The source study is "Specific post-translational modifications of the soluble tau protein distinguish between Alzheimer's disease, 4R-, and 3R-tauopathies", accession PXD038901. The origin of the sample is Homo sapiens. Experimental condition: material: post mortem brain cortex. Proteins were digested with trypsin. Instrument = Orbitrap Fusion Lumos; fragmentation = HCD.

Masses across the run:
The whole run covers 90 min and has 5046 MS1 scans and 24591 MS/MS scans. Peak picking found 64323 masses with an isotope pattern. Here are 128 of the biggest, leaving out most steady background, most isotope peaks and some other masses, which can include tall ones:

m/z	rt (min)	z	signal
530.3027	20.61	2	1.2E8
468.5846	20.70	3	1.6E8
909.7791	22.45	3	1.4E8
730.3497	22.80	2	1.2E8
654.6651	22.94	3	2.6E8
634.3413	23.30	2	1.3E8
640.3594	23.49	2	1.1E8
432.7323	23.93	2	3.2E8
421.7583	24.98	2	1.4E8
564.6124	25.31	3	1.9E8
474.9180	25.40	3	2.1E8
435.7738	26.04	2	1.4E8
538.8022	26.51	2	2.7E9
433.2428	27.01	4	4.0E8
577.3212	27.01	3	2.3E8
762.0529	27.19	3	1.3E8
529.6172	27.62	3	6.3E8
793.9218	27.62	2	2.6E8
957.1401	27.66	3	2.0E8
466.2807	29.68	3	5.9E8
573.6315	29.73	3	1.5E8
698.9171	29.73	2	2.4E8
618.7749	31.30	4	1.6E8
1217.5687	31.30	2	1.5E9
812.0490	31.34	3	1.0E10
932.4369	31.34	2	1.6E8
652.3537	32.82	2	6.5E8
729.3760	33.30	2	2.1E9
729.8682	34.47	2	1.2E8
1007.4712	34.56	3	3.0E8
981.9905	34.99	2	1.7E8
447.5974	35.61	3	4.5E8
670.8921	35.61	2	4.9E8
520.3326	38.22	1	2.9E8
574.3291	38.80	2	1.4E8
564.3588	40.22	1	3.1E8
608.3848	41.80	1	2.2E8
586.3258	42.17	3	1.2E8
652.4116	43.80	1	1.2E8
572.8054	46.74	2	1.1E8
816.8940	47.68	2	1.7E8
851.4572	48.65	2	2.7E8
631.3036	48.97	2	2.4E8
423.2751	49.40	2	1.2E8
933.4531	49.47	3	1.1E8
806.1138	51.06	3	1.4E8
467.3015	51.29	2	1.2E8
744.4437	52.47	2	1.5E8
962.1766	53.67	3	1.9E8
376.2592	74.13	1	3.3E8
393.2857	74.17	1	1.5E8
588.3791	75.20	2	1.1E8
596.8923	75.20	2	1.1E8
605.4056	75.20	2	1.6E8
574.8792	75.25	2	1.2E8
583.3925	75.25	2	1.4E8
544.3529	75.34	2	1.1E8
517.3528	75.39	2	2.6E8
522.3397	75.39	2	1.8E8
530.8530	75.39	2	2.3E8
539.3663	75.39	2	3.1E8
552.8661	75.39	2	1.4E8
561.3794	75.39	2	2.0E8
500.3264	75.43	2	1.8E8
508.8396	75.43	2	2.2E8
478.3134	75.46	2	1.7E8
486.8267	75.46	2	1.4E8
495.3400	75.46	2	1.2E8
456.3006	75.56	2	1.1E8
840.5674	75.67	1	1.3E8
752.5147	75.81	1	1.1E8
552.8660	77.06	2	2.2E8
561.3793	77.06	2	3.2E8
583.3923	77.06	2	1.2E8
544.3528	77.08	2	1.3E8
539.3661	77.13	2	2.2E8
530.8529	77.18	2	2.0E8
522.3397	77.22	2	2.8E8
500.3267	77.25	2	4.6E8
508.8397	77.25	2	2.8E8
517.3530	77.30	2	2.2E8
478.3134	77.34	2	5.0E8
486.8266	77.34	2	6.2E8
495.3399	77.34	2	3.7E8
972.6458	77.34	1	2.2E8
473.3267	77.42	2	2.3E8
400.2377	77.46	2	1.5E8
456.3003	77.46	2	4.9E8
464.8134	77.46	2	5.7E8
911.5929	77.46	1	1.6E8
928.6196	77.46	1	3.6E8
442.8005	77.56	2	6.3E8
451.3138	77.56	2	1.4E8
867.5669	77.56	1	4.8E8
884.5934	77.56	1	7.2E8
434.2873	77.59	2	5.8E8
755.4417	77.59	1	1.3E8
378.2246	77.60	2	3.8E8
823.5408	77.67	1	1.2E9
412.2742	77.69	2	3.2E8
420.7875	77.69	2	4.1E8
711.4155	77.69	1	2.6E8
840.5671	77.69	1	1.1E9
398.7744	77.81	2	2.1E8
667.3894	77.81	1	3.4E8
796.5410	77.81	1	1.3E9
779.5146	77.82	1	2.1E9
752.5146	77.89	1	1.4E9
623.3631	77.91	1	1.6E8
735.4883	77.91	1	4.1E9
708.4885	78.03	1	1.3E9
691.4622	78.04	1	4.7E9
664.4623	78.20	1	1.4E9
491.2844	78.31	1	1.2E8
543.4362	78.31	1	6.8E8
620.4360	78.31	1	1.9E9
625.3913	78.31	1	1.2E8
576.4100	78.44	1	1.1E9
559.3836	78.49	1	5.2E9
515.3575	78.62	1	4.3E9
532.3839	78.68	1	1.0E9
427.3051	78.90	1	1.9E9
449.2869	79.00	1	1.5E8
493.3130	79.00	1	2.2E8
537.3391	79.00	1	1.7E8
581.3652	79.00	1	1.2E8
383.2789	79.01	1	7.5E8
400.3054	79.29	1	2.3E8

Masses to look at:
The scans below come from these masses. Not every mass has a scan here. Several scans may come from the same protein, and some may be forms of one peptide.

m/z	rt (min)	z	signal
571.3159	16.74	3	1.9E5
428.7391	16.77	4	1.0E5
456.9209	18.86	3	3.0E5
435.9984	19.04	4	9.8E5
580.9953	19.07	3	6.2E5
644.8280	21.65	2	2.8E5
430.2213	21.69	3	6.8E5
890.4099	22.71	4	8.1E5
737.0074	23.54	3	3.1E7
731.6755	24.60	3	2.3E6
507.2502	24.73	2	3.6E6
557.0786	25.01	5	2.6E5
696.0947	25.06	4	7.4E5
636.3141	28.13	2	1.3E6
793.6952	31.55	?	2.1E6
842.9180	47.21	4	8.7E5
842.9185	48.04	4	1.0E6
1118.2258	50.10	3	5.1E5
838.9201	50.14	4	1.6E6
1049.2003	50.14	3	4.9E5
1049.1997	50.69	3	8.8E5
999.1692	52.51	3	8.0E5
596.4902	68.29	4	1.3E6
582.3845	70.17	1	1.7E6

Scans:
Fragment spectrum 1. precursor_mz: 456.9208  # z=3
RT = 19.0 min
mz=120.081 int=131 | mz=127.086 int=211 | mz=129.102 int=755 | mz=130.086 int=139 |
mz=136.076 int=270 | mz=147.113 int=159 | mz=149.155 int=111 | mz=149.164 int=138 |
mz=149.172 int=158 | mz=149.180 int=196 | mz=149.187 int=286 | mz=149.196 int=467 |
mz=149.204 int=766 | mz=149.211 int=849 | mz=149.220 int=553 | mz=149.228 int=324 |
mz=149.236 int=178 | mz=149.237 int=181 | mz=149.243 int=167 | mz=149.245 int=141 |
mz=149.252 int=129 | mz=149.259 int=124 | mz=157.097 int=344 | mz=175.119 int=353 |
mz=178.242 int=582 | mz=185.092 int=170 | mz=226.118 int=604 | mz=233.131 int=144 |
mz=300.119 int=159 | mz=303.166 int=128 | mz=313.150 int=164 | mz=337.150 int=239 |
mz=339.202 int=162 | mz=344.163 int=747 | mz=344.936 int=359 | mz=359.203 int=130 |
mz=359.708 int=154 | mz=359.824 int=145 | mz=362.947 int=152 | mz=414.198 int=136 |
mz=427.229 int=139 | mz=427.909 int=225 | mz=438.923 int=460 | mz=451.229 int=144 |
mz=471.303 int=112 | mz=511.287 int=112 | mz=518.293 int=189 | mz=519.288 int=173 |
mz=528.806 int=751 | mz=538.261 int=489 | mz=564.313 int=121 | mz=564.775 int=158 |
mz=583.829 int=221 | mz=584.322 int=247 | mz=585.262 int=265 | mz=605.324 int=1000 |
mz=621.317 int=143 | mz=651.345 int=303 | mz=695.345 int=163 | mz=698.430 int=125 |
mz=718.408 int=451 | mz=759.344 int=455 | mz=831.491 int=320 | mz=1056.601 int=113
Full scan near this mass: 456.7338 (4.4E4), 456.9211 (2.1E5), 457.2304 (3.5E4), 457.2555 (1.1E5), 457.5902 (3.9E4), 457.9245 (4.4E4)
Annotation:
- y(1), 147.113
- y(4), 518.293
- y(5), 605.324
- y(5)^2, 303.166
- y(6), 718.408
- y(6)^2, 359.708
- y(7), 831.491
- y(9), 1056.601
- y(9)^2, 528.806
- y(11)^3, 427.909
- b(2), 185.092
- b(3), 313.150
- b(5), 538.261
- b(6), 651.345
- y(1)-H2O, 129.102
- y(1)-NH3, 130.086
- y(10)-H2O^2, 583.829
- y(10)-NH3^2, 584.322
- a(2), 157.097
- internal-PQL, 339.202
- internal-PQPQ, 451.229
- internal-PQPQL, 564.313
Rank 1: SPQPQLLSNKEK (firm, 99%)
Protein: Leucine--tRNA ligase, mitochondrial (LARS2, Q15031)

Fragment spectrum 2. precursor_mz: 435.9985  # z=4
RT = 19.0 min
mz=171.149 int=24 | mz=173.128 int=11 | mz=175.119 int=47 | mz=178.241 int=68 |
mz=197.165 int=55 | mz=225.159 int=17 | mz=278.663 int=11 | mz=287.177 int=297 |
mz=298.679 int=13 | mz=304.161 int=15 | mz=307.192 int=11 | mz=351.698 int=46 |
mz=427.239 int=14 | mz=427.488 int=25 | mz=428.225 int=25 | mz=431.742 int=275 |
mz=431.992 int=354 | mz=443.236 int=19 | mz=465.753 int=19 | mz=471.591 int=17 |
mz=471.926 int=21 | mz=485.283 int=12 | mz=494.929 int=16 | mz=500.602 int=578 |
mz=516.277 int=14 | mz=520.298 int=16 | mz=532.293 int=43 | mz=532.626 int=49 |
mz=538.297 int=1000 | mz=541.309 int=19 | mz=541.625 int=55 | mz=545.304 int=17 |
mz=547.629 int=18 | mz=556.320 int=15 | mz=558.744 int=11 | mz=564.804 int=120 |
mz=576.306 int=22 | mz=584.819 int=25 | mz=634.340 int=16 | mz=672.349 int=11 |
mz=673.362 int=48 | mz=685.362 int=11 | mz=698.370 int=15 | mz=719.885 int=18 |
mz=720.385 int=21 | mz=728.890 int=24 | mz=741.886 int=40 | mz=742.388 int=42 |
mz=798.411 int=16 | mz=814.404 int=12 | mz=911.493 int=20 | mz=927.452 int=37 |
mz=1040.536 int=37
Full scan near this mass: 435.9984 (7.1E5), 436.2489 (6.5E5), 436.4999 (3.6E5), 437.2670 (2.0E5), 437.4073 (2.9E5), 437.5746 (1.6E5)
Annotation:
- y(1), 175.119
- y(2), 304.161
- y(4)^2, 287.177
- y(5)^2, 351.698
- y(7)^2, 465.753
- y(8)^2, 516.277
- y(9)^2, 564.804
- y(11)^3, 471.591
- y(12)^3, 500.602
- y(13)^3, 538.297
- b(5)^2, 307.192
- b(9)^2, 520.298
- b(10)^2, 584.819
- y(3)-NH3, 443.236
- y(4)-NH3, 556.320
- y(4)-NH3^2, 278.663
- y(5)-NH3, 685.362
- y(6)-NH3, 814.404
- y(10)-NH3^2, 634.340
- y(11)-NH3^2, 698.370
- y(12)-NH3^2, 741.886
- b(2)-NH3, 225.159
- b(5)-NH3^2, 298.679
- b(10)-NH3^2, 576.306
- p-NH3^4, 431.742
- internal-LSQR, 485.283
- p-NH3^4 isotope, 431.992
- y(11)^3 isotope, 471.926
- y(12)-NH3^2 isotope, 742.388
Rank 1: KLSQRPTVEELRER (firm, 99%)
Protein: Phosphatase and actin regulator 1 (PHACTR1, Q9C0D0)

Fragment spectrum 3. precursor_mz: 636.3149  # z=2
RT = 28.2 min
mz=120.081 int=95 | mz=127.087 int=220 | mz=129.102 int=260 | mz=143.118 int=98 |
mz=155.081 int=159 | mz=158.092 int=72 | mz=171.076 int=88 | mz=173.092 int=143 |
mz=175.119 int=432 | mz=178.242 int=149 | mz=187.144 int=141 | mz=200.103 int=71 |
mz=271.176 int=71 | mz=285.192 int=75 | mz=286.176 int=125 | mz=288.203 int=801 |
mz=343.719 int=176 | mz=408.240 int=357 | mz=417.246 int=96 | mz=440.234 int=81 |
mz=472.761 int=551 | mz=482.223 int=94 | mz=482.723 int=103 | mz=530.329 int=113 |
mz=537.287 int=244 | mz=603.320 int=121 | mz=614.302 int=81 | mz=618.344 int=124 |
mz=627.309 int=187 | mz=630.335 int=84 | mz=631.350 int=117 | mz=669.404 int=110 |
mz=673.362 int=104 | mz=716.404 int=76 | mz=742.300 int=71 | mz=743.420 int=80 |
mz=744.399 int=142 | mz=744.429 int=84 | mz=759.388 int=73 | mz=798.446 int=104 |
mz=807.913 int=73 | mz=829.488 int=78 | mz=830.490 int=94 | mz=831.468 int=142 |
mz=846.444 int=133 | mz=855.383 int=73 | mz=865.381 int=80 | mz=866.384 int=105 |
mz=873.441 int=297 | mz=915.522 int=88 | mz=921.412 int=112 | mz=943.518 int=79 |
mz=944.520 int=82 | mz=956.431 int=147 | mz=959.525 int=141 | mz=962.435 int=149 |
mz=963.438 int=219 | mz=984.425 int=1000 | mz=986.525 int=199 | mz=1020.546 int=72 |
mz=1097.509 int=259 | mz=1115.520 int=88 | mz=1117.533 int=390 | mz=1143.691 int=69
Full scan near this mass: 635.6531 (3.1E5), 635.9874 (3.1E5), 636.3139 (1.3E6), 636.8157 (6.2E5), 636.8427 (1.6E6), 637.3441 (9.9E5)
Annotation:
- y(1), 175.119
- y(2), 288.203
- y(3), 417.246
- y(4), 530.329
- y(5)^2, 343.719
- y(6)^2, 408.240
- y(7), 944.520
- y(7)^2, 472.761
- b(6), 742.300
- b(7), 855.383
- b(8), 984.425
- b(9), 1097.509
- y(1)-NH3, 158.092
- y(2)-NH3, 271.176
- y(5)-NH3, 669.404
- y(6)-NH3, 798.446
- a(8), 956.431
- p-H2O^2, 627.309
Rank 1: [Gln->pyro-Glu]-QTDEERLELR (firm, 99%)
Protein: Phosphatase and actin regulator 1 (PHACTR1, Q9C0D0)

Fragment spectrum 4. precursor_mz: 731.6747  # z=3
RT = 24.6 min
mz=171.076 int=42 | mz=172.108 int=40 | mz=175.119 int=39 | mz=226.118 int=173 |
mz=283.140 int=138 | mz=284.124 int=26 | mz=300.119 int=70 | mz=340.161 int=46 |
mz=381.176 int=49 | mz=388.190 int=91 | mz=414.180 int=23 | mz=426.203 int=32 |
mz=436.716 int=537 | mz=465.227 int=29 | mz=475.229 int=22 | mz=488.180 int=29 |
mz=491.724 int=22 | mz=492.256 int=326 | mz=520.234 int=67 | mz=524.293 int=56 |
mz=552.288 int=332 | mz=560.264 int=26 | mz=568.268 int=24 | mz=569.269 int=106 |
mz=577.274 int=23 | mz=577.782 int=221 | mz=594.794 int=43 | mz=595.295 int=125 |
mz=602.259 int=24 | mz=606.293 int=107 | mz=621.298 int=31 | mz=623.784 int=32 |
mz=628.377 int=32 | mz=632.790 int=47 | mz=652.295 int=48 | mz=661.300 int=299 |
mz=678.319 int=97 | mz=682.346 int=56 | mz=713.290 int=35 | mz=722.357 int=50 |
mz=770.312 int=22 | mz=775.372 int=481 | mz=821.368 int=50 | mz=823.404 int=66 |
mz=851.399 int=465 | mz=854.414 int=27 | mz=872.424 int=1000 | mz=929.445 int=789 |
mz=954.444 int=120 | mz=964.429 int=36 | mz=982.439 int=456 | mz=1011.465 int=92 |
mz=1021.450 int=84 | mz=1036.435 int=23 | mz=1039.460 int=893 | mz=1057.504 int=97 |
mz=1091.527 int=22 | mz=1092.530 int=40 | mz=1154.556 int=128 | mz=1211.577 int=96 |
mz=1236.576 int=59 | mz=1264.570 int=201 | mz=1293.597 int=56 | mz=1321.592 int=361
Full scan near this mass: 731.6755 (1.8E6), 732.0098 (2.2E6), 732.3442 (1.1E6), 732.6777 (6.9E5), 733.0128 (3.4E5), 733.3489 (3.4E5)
Annotation:
- y(1), 175.119
- y(4), 492.256
- y(5), 621.298
- y(6), 678.319
- y(7), 775.372
- y(7)^2, 388.190
- y(8), 872.424
- y(8)^2, 436.716
- y(9), 929.445
- y(9)^2, 465.227
- y(10), 1057.504
- y(11), 1154.556
- y(11)^2, 577.782
- y(12), 1211.577
- y(12)^2, 606.293
- y(16)^2, 821.368
- b(6), 552.288
- b(8), 722.357
- b(9), 851.399
- b(9)^2, 426.203
- b(10), 982.439
- b(10)^2, 491.724
- b(11), 1039.460
- b(11)^2, 520.234
- b(13), 1264.570
- b(13)^2, 632.790
- b(14), 1321.592
- b(14)^2, 661.300
- y(4)-NH3, 475.229
- y(8)-H2O, 854.414
- y(11)-NH3^2, 569.269
- b(10)-H2O, 964.429
- b(11)-H2O, 1021.450
- b(13)-H2O^2, 623.784
- b(14)-H2O^2, 652.295
- a(6), 524.293
- a(9), 823.404
- a(10), 954.444
- a(11), 1011.465
- a(13), 1236.576
- a(14), 1293.597
- internal-P[Oxidation]G, 171.076
- internal-PQ, 226.118
- internal-GPQ, 283.140
- internal-PGE, 284.124
- internal-P[Oxidation]GE, 300.119
- internal-GPQG, 340.161
- internal-PPGE, 381.176
- internal-MGPQ, 414.180
- internal-P[Oxidation]GEMG, 488.180
Rank 1: RGPP[Oxidation]GAP[Oxidation]GEMGPQGPPGEP[Oxidation]GFR (fair, 65%); alternatively anything else (speculative, 35%)
Protein: Collagen alpha-2(IV) chain (COL4A2, P08572), if the peptide is right

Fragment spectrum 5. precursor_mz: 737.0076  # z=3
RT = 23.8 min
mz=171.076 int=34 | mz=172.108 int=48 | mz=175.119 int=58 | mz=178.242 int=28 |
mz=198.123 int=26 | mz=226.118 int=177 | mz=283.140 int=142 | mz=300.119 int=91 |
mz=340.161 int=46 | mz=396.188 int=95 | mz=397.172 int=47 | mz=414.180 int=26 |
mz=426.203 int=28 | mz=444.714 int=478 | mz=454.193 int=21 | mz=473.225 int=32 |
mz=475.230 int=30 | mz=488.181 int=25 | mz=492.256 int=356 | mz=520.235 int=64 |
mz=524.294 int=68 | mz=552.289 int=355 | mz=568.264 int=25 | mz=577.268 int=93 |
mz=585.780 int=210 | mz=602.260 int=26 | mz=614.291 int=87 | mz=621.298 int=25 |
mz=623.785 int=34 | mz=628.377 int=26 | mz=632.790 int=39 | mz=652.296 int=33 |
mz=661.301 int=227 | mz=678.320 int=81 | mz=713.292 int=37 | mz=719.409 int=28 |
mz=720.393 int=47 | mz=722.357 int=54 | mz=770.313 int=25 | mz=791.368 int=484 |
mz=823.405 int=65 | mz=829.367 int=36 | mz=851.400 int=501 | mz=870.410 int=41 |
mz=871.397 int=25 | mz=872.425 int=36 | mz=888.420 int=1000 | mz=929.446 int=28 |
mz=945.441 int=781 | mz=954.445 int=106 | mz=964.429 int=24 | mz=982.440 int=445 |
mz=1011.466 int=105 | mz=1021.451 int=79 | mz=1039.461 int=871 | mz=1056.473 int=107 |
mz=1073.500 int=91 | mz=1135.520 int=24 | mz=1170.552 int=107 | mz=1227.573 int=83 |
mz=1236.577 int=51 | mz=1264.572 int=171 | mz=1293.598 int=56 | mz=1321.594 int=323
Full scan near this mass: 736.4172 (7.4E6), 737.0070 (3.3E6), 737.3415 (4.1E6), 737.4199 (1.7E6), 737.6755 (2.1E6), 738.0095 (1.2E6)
Annotation:
- y(1), 175.119
- y(4), 492.256
- y(5), 621.298
- y(6), 678.320
- y(7), 791.368
- y(7)^2, 396.188
- y(8), 888.420
- y(8)^2, 444.714
- y(9), 945.441
- y(9)^2, 473.225
- y(10), 1073.500
- y(11), 1170.552
- y(11)^2, 585.780
- y(12), 1227.573
- y(12)^2, 614.291
- y(16)^2, 829.367
- b(6), 552.289
- b(8), 722.357
- b(9), 851.400
- b(9)^2, 426.203
- b(10), 982.440
- b(11), 1039.461
- b(11)^2, 520.235
- b(13), 1264.572
- b(13)^2, 632.790
- b(14), 1321.594
- b(14)^2, 661.301
- y(4)-NH3, 475.230
- y(8)-H2O, 870.410
- y(8)-NH3, 871.397
- y(10)-NH3, 1056.473
- y(11)-NH3^2, 577.268
- b(10)-H2O, 964.429
- b(11)-H2O, 1021.451
- b(13)-H2O^2, 623.785
- b(14)-H2O^2, 652.296
- a(6), 524.294
- a(9), 823.405
- a(10), 954.445
- a(11), 1011.466
- a(13), 1236.577
- a(14), 1293.598
- internal-P[Oxidation]G, 171.076
- internal-PQ-CO, 198.123
- internal-PQ, 226.118
- internal-GPQ, 283.140
- internal-P[Oxidation]GE, 300.119
- internal-GPQG, 340.161
- internal-PP[Oxidation]GE, 397.172
- internal-MGPQ, 414.180
- internal-P[Oxidation]GEMG, 488.181
Rank 1: RGPP[Oxidation]GAP[Oxidation]GEMGPQGPP[Oxidation]GEP[Oxidation]GFR (fair, 65%); alternatively anything else (speculative, 35%)
Protein: Collagen alpha-2(IV) chain (COL4A2, P08572), if the peptide is right

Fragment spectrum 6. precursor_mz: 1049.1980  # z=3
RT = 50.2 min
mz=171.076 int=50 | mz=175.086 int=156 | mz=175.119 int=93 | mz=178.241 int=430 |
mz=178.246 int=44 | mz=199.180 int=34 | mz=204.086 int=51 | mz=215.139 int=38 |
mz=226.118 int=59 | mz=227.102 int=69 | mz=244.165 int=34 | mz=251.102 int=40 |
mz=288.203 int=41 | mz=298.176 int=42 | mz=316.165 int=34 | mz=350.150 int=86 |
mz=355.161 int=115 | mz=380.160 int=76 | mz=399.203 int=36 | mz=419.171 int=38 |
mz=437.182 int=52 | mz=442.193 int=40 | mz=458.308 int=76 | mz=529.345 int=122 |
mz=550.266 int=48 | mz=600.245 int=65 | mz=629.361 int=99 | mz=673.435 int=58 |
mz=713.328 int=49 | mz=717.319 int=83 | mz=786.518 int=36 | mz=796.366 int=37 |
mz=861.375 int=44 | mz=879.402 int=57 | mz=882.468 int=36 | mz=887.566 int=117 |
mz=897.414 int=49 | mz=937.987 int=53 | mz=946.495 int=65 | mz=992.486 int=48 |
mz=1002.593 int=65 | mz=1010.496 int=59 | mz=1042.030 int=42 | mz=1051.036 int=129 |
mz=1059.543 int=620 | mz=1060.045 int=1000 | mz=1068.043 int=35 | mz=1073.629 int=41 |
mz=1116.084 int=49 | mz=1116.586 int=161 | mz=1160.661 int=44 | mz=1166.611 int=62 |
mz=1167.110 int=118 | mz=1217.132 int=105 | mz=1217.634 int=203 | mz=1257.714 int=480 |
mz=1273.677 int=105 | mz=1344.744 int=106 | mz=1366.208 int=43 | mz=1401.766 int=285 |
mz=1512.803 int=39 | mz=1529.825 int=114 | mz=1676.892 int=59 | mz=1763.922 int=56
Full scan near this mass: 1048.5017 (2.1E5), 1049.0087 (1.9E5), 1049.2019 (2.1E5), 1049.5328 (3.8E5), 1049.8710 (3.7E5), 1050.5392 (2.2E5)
Annotation: -
Rank 1: unassigned

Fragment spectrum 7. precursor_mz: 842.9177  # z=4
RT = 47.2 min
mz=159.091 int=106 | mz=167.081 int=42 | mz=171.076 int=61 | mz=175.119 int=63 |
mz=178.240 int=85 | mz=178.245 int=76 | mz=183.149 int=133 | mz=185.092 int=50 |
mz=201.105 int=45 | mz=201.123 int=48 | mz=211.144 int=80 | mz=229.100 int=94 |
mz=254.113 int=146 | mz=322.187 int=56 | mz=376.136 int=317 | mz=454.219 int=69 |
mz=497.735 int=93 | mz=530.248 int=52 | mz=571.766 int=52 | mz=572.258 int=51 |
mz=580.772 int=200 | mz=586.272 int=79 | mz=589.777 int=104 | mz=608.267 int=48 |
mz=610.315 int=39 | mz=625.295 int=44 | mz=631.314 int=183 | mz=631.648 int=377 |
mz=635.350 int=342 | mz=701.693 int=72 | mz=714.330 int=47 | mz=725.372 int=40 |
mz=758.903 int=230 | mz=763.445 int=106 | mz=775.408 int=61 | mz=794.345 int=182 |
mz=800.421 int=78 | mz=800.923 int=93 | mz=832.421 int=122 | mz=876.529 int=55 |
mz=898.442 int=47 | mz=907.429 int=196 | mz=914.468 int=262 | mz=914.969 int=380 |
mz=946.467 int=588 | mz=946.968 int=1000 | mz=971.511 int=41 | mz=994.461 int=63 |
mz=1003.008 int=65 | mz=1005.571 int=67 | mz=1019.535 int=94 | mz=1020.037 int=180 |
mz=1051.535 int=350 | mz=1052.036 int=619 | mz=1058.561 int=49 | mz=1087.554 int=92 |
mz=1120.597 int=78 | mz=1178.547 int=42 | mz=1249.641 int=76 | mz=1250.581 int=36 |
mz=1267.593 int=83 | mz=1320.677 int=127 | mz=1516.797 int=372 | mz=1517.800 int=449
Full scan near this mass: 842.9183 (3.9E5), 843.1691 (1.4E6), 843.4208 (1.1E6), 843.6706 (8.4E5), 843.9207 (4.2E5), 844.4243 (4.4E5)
Annotation:
- y(1), 175.119
- y(5), 635.350
- y(6), 763.445
- y(7), 876.529
- y(8), 1005.571
- y(9), 1120.597
- y(10), 1249.641
- y(11), 1320.677
- y(13), 1516.797
- y(13)^2, 758.903
- y(14)^2, 832.421
- y(16)^2, 946.467
- y(16)^3, 631.314
- y(17)^2, 1003.008
- y(18)^2, 1051.535
- b(5), 608.267
- b(6), 794.345
- b(7), 907.429
- b(7)^2, 454.219
- b(8), 994.461
- b(8)^2, 497.735
- b(11), 1267.593
- y(14)-CH4SO^2, 800.421
- y(16)-CH4SO^2, 914.468
- y(18)-CH4SO^2, 1019.535
- b(3)-NH3^2, 171.076
- b(10)-H2O, 1178.547
- b(10)-H2O^2, 589.777
- b(11)-H2O^2, 625.295
- internal-PL-CO, 183.149
- internal-PM-CO, 201.105
- internal-LS, 201.123
- internal-PL, 211.144
- internal-PM, 229.100
- internal-PMM[Oxidation], 376.136
- internal-PMM[Oxidation]PV, 572.258
- internal-PLPMM[Oxidation], 586.272
- immonium W, 159.091
- y(16)^3 isotope, 631.648
- y(14)-CH4SO^2 isotope, 800.923
- y(16)-CH4SO^2 isotope, 914.969
- y(16)^2 isotope, 946.968
- y(18)-CH4SO^2 isotope, 1020.037
- y(18)^2 isotope, 1052.036
- y(13) isotope, 1517.800
Rank 1: NDKSYWLSTTAPLPMM[Oxidation]PVAEDEIKPYISR (good, 95%)
Protein: Collagen alpha-2(IV) chain (COL4A2, P08572)

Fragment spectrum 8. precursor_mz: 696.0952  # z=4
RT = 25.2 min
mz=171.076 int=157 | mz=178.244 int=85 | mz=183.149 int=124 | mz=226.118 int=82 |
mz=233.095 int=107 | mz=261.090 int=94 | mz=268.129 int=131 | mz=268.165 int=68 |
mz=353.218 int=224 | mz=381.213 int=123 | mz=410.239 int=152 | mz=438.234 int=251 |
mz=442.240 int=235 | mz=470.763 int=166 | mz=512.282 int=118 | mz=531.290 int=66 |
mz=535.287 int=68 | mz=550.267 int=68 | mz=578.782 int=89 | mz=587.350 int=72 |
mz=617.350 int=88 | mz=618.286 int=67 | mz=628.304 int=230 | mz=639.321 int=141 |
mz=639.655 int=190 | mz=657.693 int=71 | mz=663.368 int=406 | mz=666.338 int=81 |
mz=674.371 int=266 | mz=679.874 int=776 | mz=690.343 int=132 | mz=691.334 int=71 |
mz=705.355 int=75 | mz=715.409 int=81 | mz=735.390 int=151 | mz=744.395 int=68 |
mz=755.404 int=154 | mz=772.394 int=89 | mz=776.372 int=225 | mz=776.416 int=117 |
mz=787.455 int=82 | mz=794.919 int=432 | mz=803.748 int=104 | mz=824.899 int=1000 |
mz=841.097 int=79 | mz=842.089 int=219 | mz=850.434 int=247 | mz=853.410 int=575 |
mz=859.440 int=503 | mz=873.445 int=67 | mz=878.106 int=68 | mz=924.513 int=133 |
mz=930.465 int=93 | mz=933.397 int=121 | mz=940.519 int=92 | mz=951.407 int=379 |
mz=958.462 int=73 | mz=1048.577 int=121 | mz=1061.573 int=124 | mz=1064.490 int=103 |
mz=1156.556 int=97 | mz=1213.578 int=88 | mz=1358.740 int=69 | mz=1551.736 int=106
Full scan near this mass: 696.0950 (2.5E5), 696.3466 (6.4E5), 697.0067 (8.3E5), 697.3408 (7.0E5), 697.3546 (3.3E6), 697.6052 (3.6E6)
Annotation:
- y(6), 674.371
- y(7), 787.455
- y(8), 924.513
- y(9), 1061.573
- y(9)^2, 531.290
- y(12), 1358.740
- y(12)^2, 679.874
- y(13)^2, 744.395
- y(14)^2, 794.919
- y(15)^2, 859.440
- y(23)^3, 841.097
- b(2), 261.090
- b(9), 951.407
- b(10), 1064.490
- y(13)-H2O^2, 735.390
- y(15)-H2O^2, 850.434
- b(9)-H2O, 933.397
- a(2), 233.095
Rank 1: METKTESSGIETEPTVHHLPLSTEK (good, 90%)
Protein: Band 4.1-like protein 3 (EPB41L3, Q9Y2J2)

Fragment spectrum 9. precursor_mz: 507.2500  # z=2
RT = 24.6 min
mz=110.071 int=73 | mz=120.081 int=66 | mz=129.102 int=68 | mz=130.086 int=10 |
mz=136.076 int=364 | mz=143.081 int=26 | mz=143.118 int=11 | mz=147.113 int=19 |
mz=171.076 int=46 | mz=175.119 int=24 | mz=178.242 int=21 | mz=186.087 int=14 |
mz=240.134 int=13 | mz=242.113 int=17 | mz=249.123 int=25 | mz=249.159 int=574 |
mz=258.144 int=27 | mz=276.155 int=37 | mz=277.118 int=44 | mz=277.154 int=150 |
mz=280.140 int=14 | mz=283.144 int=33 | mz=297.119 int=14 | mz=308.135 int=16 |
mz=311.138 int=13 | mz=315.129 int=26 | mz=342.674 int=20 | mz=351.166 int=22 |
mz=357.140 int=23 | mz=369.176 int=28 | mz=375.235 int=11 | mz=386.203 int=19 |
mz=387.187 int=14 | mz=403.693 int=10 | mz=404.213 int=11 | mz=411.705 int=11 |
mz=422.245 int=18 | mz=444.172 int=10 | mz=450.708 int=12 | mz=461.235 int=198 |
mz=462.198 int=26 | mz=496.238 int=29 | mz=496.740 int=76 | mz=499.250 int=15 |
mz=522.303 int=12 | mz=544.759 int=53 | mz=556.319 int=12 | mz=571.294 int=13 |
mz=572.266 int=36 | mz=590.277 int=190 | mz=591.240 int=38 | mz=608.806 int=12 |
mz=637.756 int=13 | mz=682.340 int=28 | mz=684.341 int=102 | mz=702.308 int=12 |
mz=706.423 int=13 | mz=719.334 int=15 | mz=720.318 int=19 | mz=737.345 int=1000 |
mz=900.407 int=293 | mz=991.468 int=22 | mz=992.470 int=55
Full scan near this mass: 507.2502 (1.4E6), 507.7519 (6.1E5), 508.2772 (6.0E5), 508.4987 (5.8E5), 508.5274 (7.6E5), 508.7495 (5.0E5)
Annotation:
- y(1), 147.113
- y(2), 276.155
- y(3), 404.213
- y(4), 461.235
- y(5), 590.277
- y(6), 737.345
- y(6)^2, 369.176
- y(7), 900.407
- y(7)^2, 450.708
- b(2), 277.154
- y(1)-H2O, 129.102
- y(1)-NH3, 130.086
- y(2)-H2O, 258.144
- y(3)-H2O, 386.203
- y(3)-NH3, 387.187
- y(5)-H2O, 572.266
- y(6)-H2O, 719.334
- y(6)-NH3, 720.318
- a(2), 249.159
- internal-GQ, 186.087
- internal-FE-CO, 249.123
- internal-FE, 277.118
- internal-YF-CO, 283.144
- internal-EGQ-H2O, 297.119
- internal-YF, 311.138
- internal-EGQ, 315.129
- internal-EGQE, 444.172
- internal-FEGQ, 462.198
- immonium F, 120.081
- immonium Y, 136.076
Rank 1: LYFEGQEK (firm, 99%)
Protein: Collagen alpha-2(IV) chain (COL4A2, P08572)

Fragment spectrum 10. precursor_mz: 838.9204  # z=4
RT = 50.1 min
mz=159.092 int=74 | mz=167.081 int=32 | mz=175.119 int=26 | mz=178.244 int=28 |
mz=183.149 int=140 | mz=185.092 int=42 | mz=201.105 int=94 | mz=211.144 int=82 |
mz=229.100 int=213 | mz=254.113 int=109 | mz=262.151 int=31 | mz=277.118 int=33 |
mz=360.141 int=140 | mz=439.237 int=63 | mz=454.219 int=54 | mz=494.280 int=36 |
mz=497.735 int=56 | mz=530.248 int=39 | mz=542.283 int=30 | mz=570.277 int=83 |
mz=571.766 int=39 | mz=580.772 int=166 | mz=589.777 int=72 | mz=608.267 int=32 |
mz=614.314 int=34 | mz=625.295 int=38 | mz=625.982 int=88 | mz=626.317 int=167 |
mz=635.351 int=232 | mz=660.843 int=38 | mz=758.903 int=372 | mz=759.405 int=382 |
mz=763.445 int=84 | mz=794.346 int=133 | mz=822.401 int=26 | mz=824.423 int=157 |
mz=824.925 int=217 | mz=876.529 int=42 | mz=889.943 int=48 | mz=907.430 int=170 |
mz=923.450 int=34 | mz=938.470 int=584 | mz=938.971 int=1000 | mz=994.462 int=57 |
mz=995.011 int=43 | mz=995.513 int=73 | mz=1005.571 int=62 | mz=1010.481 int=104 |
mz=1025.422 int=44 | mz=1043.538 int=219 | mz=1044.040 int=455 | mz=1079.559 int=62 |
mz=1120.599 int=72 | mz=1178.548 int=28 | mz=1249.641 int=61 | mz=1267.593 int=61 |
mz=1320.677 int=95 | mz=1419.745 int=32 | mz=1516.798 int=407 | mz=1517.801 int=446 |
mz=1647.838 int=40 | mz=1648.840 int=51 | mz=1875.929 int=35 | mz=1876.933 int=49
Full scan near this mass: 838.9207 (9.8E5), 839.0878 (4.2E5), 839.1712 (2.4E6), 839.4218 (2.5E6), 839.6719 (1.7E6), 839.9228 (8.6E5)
Compared with scan 7, the neutral mass is about 15.99 Da lighter. The peaks in common include that scan's y(6), y(7), y(8), y(9), y(10), y(11), y(13) and y(13)^2. Moved by the same mass, divided by the ion's charge: that scan's y(14)^2 to 824.423, y(16)^2 to 938.470, y(16)^3 to 625.982, y(17)^2 to 995.011, y(18)^2 to 1043.538.
Annotation:
- y(1), 175.119
- y(2), 262.151
- y(5), 635.351
- y(6), 763.445
- y(7), 876.529
- y(8), 1005.571
- y(9), 1120.599
- y(10), 1249.641
- y(11), 1320.677
- y(11)^2, 660.843
- y(12), 1419.745
- y(13), 1516.798
- y(13)^2, 758.903
- y(14), 1647.838
- y(14)^2, 824.423
- y(15)^2, 889.943
- y(16), 1875.929
- y(16)^2, 938.470
- y(16)^3, 625.982
- y(17)^2, 995.011
- y(18)^2, 1043.538
- b(5), 608.267
- b(6), 794.346
- b(7), 907.430
- b(7)^2, 454.219
- b(8), 994.462
- b(8)^2, 497.735
- b(11), 1267.593
- y(8)-H2O^2, 494.280
- b(10)-H2O, 1178.548
- b(10)-H2O^2, 589.777
- b(11)-H2O^2, 625.295
- internal-PL-CO, 183.149
- internal-PM-CO, 201.105
- internal-PL, 211.144
- internal-PM, 229.100
- internal-PMM, 360.141
- internal-PLPM, 439.237
- internal-PLPMM, 570.277
- immonium W, 159.092
- y(16)^3 isotope, 626.317
- y(13)^2 isotope, 759.405
- y(14)^2 isotope, 824.925
- y(16)^2 isotope, 938.971
- y(17)^2 isotope, 995.513
- y(18)^2 isotope, 1044.040
- y(13) isotope, 1517.801
- y(14) isotope, 1648.840
- y(16) isotope, 1876.933
Rank 1: NDKSYWLSTTAPLPMMPVAEDEIKPYISR (firm, 99%)
Protein: Collagen alpha-2(IV) chain (COL4A2, P08572)

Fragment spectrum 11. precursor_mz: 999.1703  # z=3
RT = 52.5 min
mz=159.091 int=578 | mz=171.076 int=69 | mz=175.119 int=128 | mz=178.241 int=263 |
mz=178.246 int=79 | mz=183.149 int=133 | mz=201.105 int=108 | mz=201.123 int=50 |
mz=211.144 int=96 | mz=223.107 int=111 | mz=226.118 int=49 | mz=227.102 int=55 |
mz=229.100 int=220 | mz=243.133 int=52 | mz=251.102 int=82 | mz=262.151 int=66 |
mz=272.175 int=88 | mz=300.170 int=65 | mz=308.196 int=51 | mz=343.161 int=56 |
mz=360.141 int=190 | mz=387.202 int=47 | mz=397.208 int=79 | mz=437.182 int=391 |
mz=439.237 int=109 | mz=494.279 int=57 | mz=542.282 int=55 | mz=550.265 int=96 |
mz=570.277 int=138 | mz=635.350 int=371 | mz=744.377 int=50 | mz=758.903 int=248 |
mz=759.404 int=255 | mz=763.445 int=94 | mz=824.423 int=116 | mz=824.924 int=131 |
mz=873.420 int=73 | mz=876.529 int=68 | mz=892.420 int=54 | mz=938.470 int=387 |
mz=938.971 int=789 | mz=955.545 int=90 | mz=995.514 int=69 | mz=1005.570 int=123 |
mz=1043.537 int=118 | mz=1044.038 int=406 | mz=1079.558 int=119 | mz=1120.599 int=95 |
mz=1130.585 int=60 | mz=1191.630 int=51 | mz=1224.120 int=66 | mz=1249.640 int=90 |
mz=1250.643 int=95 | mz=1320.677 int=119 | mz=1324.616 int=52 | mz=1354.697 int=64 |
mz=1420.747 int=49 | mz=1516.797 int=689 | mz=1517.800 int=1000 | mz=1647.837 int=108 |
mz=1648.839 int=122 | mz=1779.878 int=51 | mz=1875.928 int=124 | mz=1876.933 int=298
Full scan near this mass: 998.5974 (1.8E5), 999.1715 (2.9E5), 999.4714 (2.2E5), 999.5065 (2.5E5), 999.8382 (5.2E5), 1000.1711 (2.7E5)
Relative to scan 10, the neutral mass is about 357.16 Da lighter. Recurring here: that scan's y(10), y(11), y(13), y(13)^2, y(14), y(14)^2, y(16)^2 and y(18)^2. Moved by the same mass: scan 10's b(5) to 251.102 (b(2) here), b(6) to 437.182 (b(3) here), b(7) to 550.265 (b(4) here).
Annotation:
- y(1), 175.119
- y(2), 262.151
- y(5), 635.350
- y(6), 763.445
- y(7), 876.529
- y(8), 1005.570
- y(9), 1120.599
- y(10), 1249.640
- y(11), 1320.677
- y(13), 1516.797
- y(13)^2, 758.903
- y(14), 1647.837
- y(14)^2, 824.423
- y(16)^2, 938.470
- y(18)^2, 1043.537
- b(2), 251.102
- b(3), 437.182
- b(4), 550.265
- y(8)-H2O^2, 494.279
- b(8)-H2O, 892.420
- a(2), 223.107
- internal-PL-CO, 183.149
- internal-PM-CO, 201.105
- internal-LS, 201.123
- internal-PL, 211.144
- internal-PM, 229.100
- internal-EI, 243.133
- internal-WL-CO, 272.175
- internal-WL, 300.170
- internal-PLP, 308.196
- internal-PMM, 360.141
- internal-WLS, 387.202
- internal-PVAE, 397.208
- internal-PLPM, 439.237
- internal-PLPMM, 570.277
- immonium W, 159.091
- y(13)^2 isotope, 759.404
- y(14)^2 isotope, 824.924
- y(16)^2 isotope, 938.971
- y(10) isotope, 1250.643
- y(13) isotope, 1517.800
- y(14) isotope, 1648.839
Rank 1: SYWLSTTAPLPMMPVAEDEIKPYISR (firm, 99%)
Protein: Collagen alpha-2(IV) chain (COL4A2, P08572)

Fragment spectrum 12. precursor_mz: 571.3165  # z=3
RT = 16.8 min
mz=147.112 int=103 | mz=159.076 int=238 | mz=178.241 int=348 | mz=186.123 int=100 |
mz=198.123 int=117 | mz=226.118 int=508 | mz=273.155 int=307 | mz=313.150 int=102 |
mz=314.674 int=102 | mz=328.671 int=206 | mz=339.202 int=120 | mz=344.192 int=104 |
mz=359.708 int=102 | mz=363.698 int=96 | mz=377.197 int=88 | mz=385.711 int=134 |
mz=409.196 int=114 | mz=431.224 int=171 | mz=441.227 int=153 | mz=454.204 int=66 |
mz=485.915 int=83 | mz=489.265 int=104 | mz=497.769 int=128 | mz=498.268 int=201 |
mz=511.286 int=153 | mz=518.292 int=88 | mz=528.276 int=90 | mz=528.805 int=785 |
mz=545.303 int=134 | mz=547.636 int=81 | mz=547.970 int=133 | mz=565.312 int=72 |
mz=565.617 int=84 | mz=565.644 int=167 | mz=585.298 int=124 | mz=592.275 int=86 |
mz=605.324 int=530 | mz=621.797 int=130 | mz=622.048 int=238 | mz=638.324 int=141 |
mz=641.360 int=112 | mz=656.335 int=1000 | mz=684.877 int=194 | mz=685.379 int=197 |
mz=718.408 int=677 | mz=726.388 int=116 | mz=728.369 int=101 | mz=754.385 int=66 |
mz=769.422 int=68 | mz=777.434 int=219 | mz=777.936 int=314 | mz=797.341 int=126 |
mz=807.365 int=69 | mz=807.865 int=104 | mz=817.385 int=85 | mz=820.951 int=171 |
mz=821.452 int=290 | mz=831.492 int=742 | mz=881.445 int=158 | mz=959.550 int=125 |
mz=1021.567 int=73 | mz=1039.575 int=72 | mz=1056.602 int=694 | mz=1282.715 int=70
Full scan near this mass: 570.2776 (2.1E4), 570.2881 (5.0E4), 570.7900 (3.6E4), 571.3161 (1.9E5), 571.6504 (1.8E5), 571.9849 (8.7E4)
Compared with scan 1, this peptide measures about 343.19 Da heavier. Recurring here: that scan's y(1), y(4), y(5), y(6), y(6)^2, y(7), y(9) and y(9)^2. Shifted by that mass: that scan's b(2) to 528.276 (b(6) here), b(3) to 656.335 (b(7) here), b(5) to 881.445 (b(9) here).
Annotation:
- y(1), 147.112
- y(4), 518.292
- y(5), 605.324
- y(6), 718.408
- y(6)^2, 359.708
- y(7), 831.492
- y(8), 959.550
- y(9), 1056.602
- y(9)^2, 528.805
- y(11)^2, 641.360
- y(12)^2, 684.877
- y(14)^2, 777.434
- y(15)^2, 820.951
- y(15)^3, 547.636
- b(2), 159.076
- b(4), 344.192
- b(5), 431.224
- b(6), 528.276
- b(7), 656.335
- b(7)^2, 328.671
- b(8)^2, 377.197
- b(9), 881.445
- b(9)^2, 441.227
- b(10)^2, 497.769
- y(9)-NH3, 1039.575
- b(7)-H2O, 638.324
- b(11)-H2O^2, 545.303
- p-H2O^3, 565.312
- p-NH3^3, 565.644
- internal-GK, 186.123
- internal-PQ-CO, 198.123
- internal-PQ, 226.118
- internal-SGK, 273.155
- internal-SPQ, 313.150
- internal-PQL, 339.202
- y(15)^3 isotope, 547.970
- y(12)^2 isotope, 685.379
- y(14)^2 isotope, 777.936
- y(15)^2 isotope, 821.452
Rank 1: ASGKSPQPQLLSNKEK (firm, 99%)
Protein: Leucine--tRNA ligase, mitochondrial (LARS2, Q15031)

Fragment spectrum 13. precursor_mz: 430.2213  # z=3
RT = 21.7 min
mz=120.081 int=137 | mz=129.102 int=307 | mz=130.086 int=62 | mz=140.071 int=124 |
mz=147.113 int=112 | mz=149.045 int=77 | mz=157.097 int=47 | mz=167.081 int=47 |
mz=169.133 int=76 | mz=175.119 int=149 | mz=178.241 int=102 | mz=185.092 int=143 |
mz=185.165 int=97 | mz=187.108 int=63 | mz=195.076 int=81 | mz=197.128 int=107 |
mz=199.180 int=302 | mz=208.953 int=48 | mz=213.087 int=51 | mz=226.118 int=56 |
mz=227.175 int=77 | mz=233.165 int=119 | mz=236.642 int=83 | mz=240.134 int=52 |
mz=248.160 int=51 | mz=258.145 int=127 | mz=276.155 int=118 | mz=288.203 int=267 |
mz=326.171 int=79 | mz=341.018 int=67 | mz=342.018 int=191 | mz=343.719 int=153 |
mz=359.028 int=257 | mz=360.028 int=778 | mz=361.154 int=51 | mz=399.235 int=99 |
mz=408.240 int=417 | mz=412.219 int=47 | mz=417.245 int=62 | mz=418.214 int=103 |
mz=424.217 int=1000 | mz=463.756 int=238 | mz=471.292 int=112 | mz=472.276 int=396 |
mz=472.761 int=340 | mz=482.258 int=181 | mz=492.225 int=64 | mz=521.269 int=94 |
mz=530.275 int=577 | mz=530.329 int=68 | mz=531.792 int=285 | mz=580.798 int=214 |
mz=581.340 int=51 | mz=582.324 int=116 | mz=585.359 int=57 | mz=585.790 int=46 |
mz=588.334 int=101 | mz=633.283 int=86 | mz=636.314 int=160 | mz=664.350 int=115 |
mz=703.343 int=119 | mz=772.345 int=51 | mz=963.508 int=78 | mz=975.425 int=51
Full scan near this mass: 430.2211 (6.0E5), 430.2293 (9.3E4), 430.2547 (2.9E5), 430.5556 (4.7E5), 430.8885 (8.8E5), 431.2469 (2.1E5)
Compared with scan 3, this peptide measures about 17.03 Da heavier. The peaks in common include that scan's y(1), y(2), y(3), y(4), y(5)^2, y(6)^2 and y(7)^2.
Annotation:
- y(1), 175.119
- y(2), 288.203
- y(3), 417.245
- y(4), 530.329
- y(5)^2, 343.719
- y(6)^2, 408.240
- y(7)^2, 472.761
- y(8)^2, 530.275
- y(9)^2, 580.798
- y(3)-H2O, 399.235
- y(7)-H2O^2, 463.756
- y(8)-H2O^2, 521.269
- b(2)-NH3, 213.087
- b(8)-H2O^2, 492.225
- p-H2O^3, 424.217
Rank 1: QTDEERLELR (firm, 99%)
Protein: Phosphatase and actin regulator 1 (PHACTR1, Q9C0D0)

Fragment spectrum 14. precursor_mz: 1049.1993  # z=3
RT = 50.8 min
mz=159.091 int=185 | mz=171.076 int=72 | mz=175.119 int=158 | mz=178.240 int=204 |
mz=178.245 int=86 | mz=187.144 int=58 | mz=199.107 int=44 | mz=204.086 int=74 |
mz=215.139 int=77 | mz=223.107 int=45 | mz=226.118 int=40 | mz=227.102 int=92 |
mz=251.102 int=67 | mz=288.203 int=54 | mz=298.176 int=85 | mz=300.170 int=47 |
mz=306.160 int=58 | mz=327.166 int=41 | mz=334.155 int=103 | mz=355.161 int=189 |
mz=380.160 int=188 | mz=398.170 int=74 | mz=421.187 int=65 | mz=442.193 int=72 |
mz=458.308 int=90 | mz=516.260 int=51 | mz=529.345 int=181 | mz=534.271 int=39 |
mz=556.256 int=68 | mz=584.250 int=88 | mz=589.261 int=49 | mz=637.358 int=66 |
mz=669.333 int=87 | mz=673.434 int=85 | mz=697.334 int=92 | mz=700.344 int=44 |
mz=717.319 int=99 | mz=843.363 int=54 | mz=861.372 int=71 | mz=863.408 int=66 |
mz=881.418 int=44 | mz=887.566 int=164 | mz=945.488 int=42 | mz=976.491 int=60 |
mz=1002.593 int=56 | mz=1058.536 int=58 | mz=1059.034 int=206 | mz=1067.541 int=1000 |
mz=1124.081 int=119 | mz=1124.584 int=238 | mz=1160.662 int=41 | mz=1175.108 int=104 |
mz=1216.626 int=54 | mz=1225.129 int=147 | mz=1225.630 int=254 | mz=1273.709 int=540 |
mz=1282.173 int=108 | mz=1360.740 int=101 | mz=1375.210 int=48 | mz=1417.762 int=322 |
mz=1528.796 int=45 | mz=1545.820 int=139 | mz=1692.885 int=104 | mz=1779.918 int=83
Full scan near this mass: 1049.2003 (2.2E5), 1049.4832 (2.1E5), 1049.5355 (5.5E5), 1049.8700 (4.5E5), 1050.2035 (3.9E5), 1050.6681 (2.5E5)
Annotation: -
Rank 1: unidentified

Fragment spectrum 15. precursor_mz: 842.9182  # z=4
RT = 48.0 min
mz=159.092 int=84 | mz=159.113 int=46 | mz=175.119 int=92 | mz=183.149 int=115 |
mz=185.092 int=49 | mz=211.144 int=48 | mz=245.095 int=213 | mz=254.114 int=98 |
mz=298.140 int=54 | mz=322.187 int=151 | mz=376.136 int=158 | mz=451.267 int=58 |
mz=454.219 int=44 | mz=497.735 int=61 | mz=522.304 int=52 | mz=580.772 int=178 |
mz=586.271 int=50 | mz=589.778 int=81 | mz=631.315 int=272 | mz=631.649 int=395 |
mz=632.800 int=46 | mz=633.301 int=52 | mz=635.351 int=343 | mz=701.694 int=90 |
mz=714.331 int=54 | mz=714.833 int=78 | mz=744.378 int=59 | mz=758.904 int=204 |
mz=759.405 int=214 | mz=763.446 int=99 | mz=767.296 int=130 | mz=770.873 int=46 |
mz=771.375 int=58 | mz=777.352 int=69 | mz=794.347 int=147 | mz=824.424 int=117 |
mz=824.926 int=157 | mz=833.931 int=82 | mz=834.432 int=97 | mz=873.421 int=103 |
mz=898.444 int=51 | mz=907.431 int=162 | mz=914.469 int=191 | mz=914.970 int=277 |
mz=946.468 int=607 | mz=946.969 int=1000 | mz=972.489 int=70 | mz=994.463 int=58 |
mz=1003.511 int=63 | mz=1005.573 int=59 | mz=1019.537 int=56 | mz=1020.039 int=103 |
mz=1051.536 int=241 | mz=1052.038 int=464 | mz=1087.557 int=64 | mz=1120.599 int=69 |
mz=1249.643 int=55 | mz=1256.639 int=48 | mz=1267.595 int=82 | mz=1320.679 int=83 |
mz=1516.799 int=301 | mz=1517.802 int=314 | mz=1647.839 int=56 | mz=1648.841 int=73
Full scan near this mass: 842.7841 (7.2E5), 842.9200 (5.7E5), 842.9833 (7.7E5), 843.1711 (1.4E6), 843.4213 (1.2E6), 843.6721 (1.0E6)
Same precursor as scan 7. A modification may sit on another residue here, which would move the fragments between the two sites. Shared peaks include that scan's y(9), y(10), y(11), y(13), y(13)^2, y(16)^2, y(16)^3 and y(18)^2.
Annotation:
- y(1), 175.119
- y(5), 635.351
- y(6), 763.446
- y(8), 1005.573
- y(9), 1120.599
- y(10), 1249.643
- y(11), 1320.679
- y(13), 1516.799
- y(13)^2, 758.904
- y(14), 1647.839
- y(14)^2, 824.424
- y(16)^2, 946.468
- y(16)^3, 631.315
- y(18)^2, 1051.536
- b(6), 794.347
- b(7), 907.431
- b(7)^2, 454.219
- b(8), 994.463
- b(8)^2, 497.735
- b(11), 1267.595
- y(16)-CH4SO^2, 914.469
- y(18)-CH4SO^2, 1019.537
- b(10)-H2O^2, 589.778
- internal-PM[Oxidation]M, 376.136
- internal-PLPM[Oxidation]M, 586.271
- immonium W, 159.092
- y(16)^3 isotope, 631.649
- y(13)^2 isotope, 759.405
- y(14)^2 isotope, 824.926
- y(16)-CH4SO^2 isotope, 914.970
- y(16)^2 isotope, 946.969
- y(18)-CH4SO^2 isotope, 1020.039
- y(18)^2 isotope, 1052.038
- y(13) isotope, 1517.802
- y(14) isotope, 1648.841
Rank 1: NDKSYWLSTTAPLPM[Oxidation]MPVAEDEIKPYISR (good, 95%)
Protein: Collagen alpha-2(IV) chain (COL4A2, P08572)

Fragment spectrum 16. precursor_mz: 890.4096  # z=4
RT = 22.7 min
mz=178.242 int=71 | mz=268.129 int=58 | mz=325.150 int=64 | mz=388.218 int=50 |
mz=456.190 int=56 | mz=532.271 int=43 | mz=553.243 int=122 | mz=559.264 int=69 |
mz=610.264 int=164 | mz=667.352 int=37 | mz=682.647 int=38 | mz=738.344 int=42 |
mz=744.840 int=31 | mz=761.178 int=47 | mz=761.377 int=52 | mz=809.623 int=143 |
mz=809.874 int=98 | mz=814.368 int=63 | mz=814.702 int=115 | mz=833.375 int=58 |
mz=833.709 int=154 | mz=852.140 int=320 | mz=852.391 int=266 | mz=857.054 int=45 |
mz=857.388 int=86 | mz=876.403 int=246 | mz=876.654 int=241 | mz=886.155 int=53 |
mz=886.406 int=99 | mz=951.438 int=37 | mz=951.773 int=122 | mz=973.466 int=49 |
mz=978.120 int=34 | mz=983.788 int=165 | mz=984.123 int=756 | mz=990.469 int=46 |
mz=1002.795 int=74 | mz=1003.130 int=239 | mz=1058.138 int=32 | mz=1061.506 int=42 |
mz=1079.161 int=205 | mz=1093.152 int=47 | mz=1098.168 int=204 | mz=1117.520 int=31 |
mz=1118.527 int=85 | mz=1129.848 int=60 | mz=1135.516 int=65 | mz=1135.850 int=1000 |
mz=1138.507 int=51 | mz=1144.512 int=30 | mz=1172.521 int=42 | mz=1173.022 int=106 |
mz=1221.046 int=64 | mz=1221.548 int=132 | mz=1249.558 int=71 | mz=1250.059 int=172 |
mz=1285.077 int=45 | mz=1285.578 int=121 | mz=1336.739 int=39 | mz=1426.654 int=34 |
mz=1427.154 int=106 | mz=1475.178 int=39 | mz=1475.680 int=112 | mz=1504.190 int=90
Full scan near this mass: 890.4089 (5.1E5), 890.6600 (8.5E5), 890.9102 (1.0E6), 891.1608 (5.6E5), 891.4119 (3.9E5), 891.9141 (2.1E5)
Annotation:
- y(4), 388.218
- y(6), 532.271
- y(10), 973.466
- y(12), 1117.520
- y(12)^2, 559.264
- y(25)^2, 1172.521
- y(26)^2, 1221.046
- y(26)^3, 814.368
- y(27)^2, 1249.558
- y(27)^3, 833.375
- y(28)^2, 1285.077
- y(28)^3, 857.054
- y(31)^2, 1426.654
- y(31)^3, 951.438
- y(32)^2, 1475.178
- y(32)^3, 983.788
- y(33)^3, 1002.795
- y(37)^3, 1135.516
- b(3), 268.129
- b(4), 325.150
- b(6), 553.243
- b(7), 610.264
- b(11), 990.469
- b(12), 1061.506
- b(13), 1118.527
- b(27)^2, 1221.548
- b(28)^2, 1250.059
- p-NH3^4, 886.155
- internal-P[Oxidation]GPMG, 456.190
- y(26)^3 isotope, 814.702
- y(27)^3 isotope, 833.709
- y(28)^3 isotope, 857.388
- p-NH3^4 isotope, 886.406
- y(31)^3 isotope, 951.773
- y(33)^3 isotope, 1003.130
- y(25)^2 isotope, 1173.022
- y(28)^2 isotope, 1285.578
- y(31)^2 isotope, 1427.154
- y(32)^2 isotope, 1475.680
Rank 1: GPP[Oxidation]GPMGPP[Oxidation]GLAGPP[Oxidation]GESGREGAP[Oxidation]GAEGSP[Oxidation]GRDGSP[Oxidation]GAK (speculative, 35%); alternatively anything else (fair, 65%)
Protein: Collagen alpha-1(I) chain (COL1A1, P02452), if the peptide is right

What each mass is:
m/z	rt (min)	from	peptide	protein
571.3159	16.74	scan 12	ASGKSPQPQLLSNKEK	LARS2
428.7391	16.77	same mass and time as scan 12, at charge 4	ASGKSPQPQLLSNKEK	LARS2
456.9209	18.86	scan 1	SPQPQLLSNKEK	LARS2
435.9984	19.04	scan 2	KLSQRPTVEELRER	PHACTR1
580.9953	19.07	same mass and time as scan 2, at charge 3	KLSQRPTVEELRER	PHACTR1
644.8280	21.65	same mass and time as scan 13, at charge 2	QTDEERLELR	PHACTR1
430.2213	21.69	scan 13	QTDEERLELR	PHACTR1
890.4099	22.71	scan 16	GPP[Oxidation]GPMGPP[Oxidation]GLAGPP[Oxidation]GESGREGAP[Oxidation]GAEGSP[Oxidation]GRDGSP[Oxidation]GAK (only a guess)	COL1A1, if the peptide is right
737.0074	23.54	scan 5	RGPP[Oxidation]GAP[Oxidation]GEMGPQGPP[Oxidation]GEP[Oxidation]GFR (uncertain)	COL4A2, if the peptide is right
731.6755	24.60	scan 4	RGPP[Oxidation]GAP[Oxidation]GEMGPQGPPGEP[Oxidation]GFR (uncertain)	COL4A2, if the peptide is right
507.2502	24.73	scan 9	LYFEGQEK	COL4A2
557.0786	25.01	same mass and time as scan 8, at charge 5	METKTESSGIETEPTVHHLPLSTEK	EPB41L3
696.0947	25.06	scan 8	METKTESSGIETEPTVHHLPLSTEK	EPB41L3
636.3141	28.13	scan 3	[Gln->pyro-Glu]-QTDEERLELR	PHACTR1
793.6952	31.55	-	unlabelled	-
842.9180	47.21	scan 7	NDKSYWLSTTAPLPMM[Oxidation]PVAEDEIKPYISR	COL4A2
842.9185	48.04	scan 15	NDKSYWLSTTAPLPM[Oxidation]MPVAEDEIKPYISR	COL4A2
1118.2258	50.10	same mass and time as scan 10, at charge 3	NDKSYWLSTTAPLPMMPVAEDEIKPYISR	COL4A2
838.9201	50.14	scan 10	NDKSYWLSTTAPLPMMPVAEDEIKPYISR	COL4A2
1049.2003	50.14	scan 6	unlabelled	-
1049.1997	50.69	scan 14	unlabelled	-
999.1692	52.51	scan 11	SYWLSTTAPLPMMPVAEDEIKPYISR	COL4A2
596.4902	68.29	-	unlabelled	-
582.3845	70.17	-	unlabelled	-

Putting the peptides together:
- Scans 1 and 12: 2 peptides of Leucine--tRNA ligase, mitochondrial (LARS2, Q15031). These scans cover residues 707-722 of its 903 residues.
- Scans 2, 3 and 13: 2 peptides of Phosphatase and actin regulator 1 (PHACTR1, Q9C0D0). These scans cover residues 446-455 and 503-516 of its 580 residues.
- Scans 7, 9, 10, 11 and 15: 3 peptides of Collagen alpha-2(IV) chain (COL4A2, P08572). These scans cover residues 1518-1525 and 1561-1589 of its 1712 residues. Scans 4 and 5 may belong here too.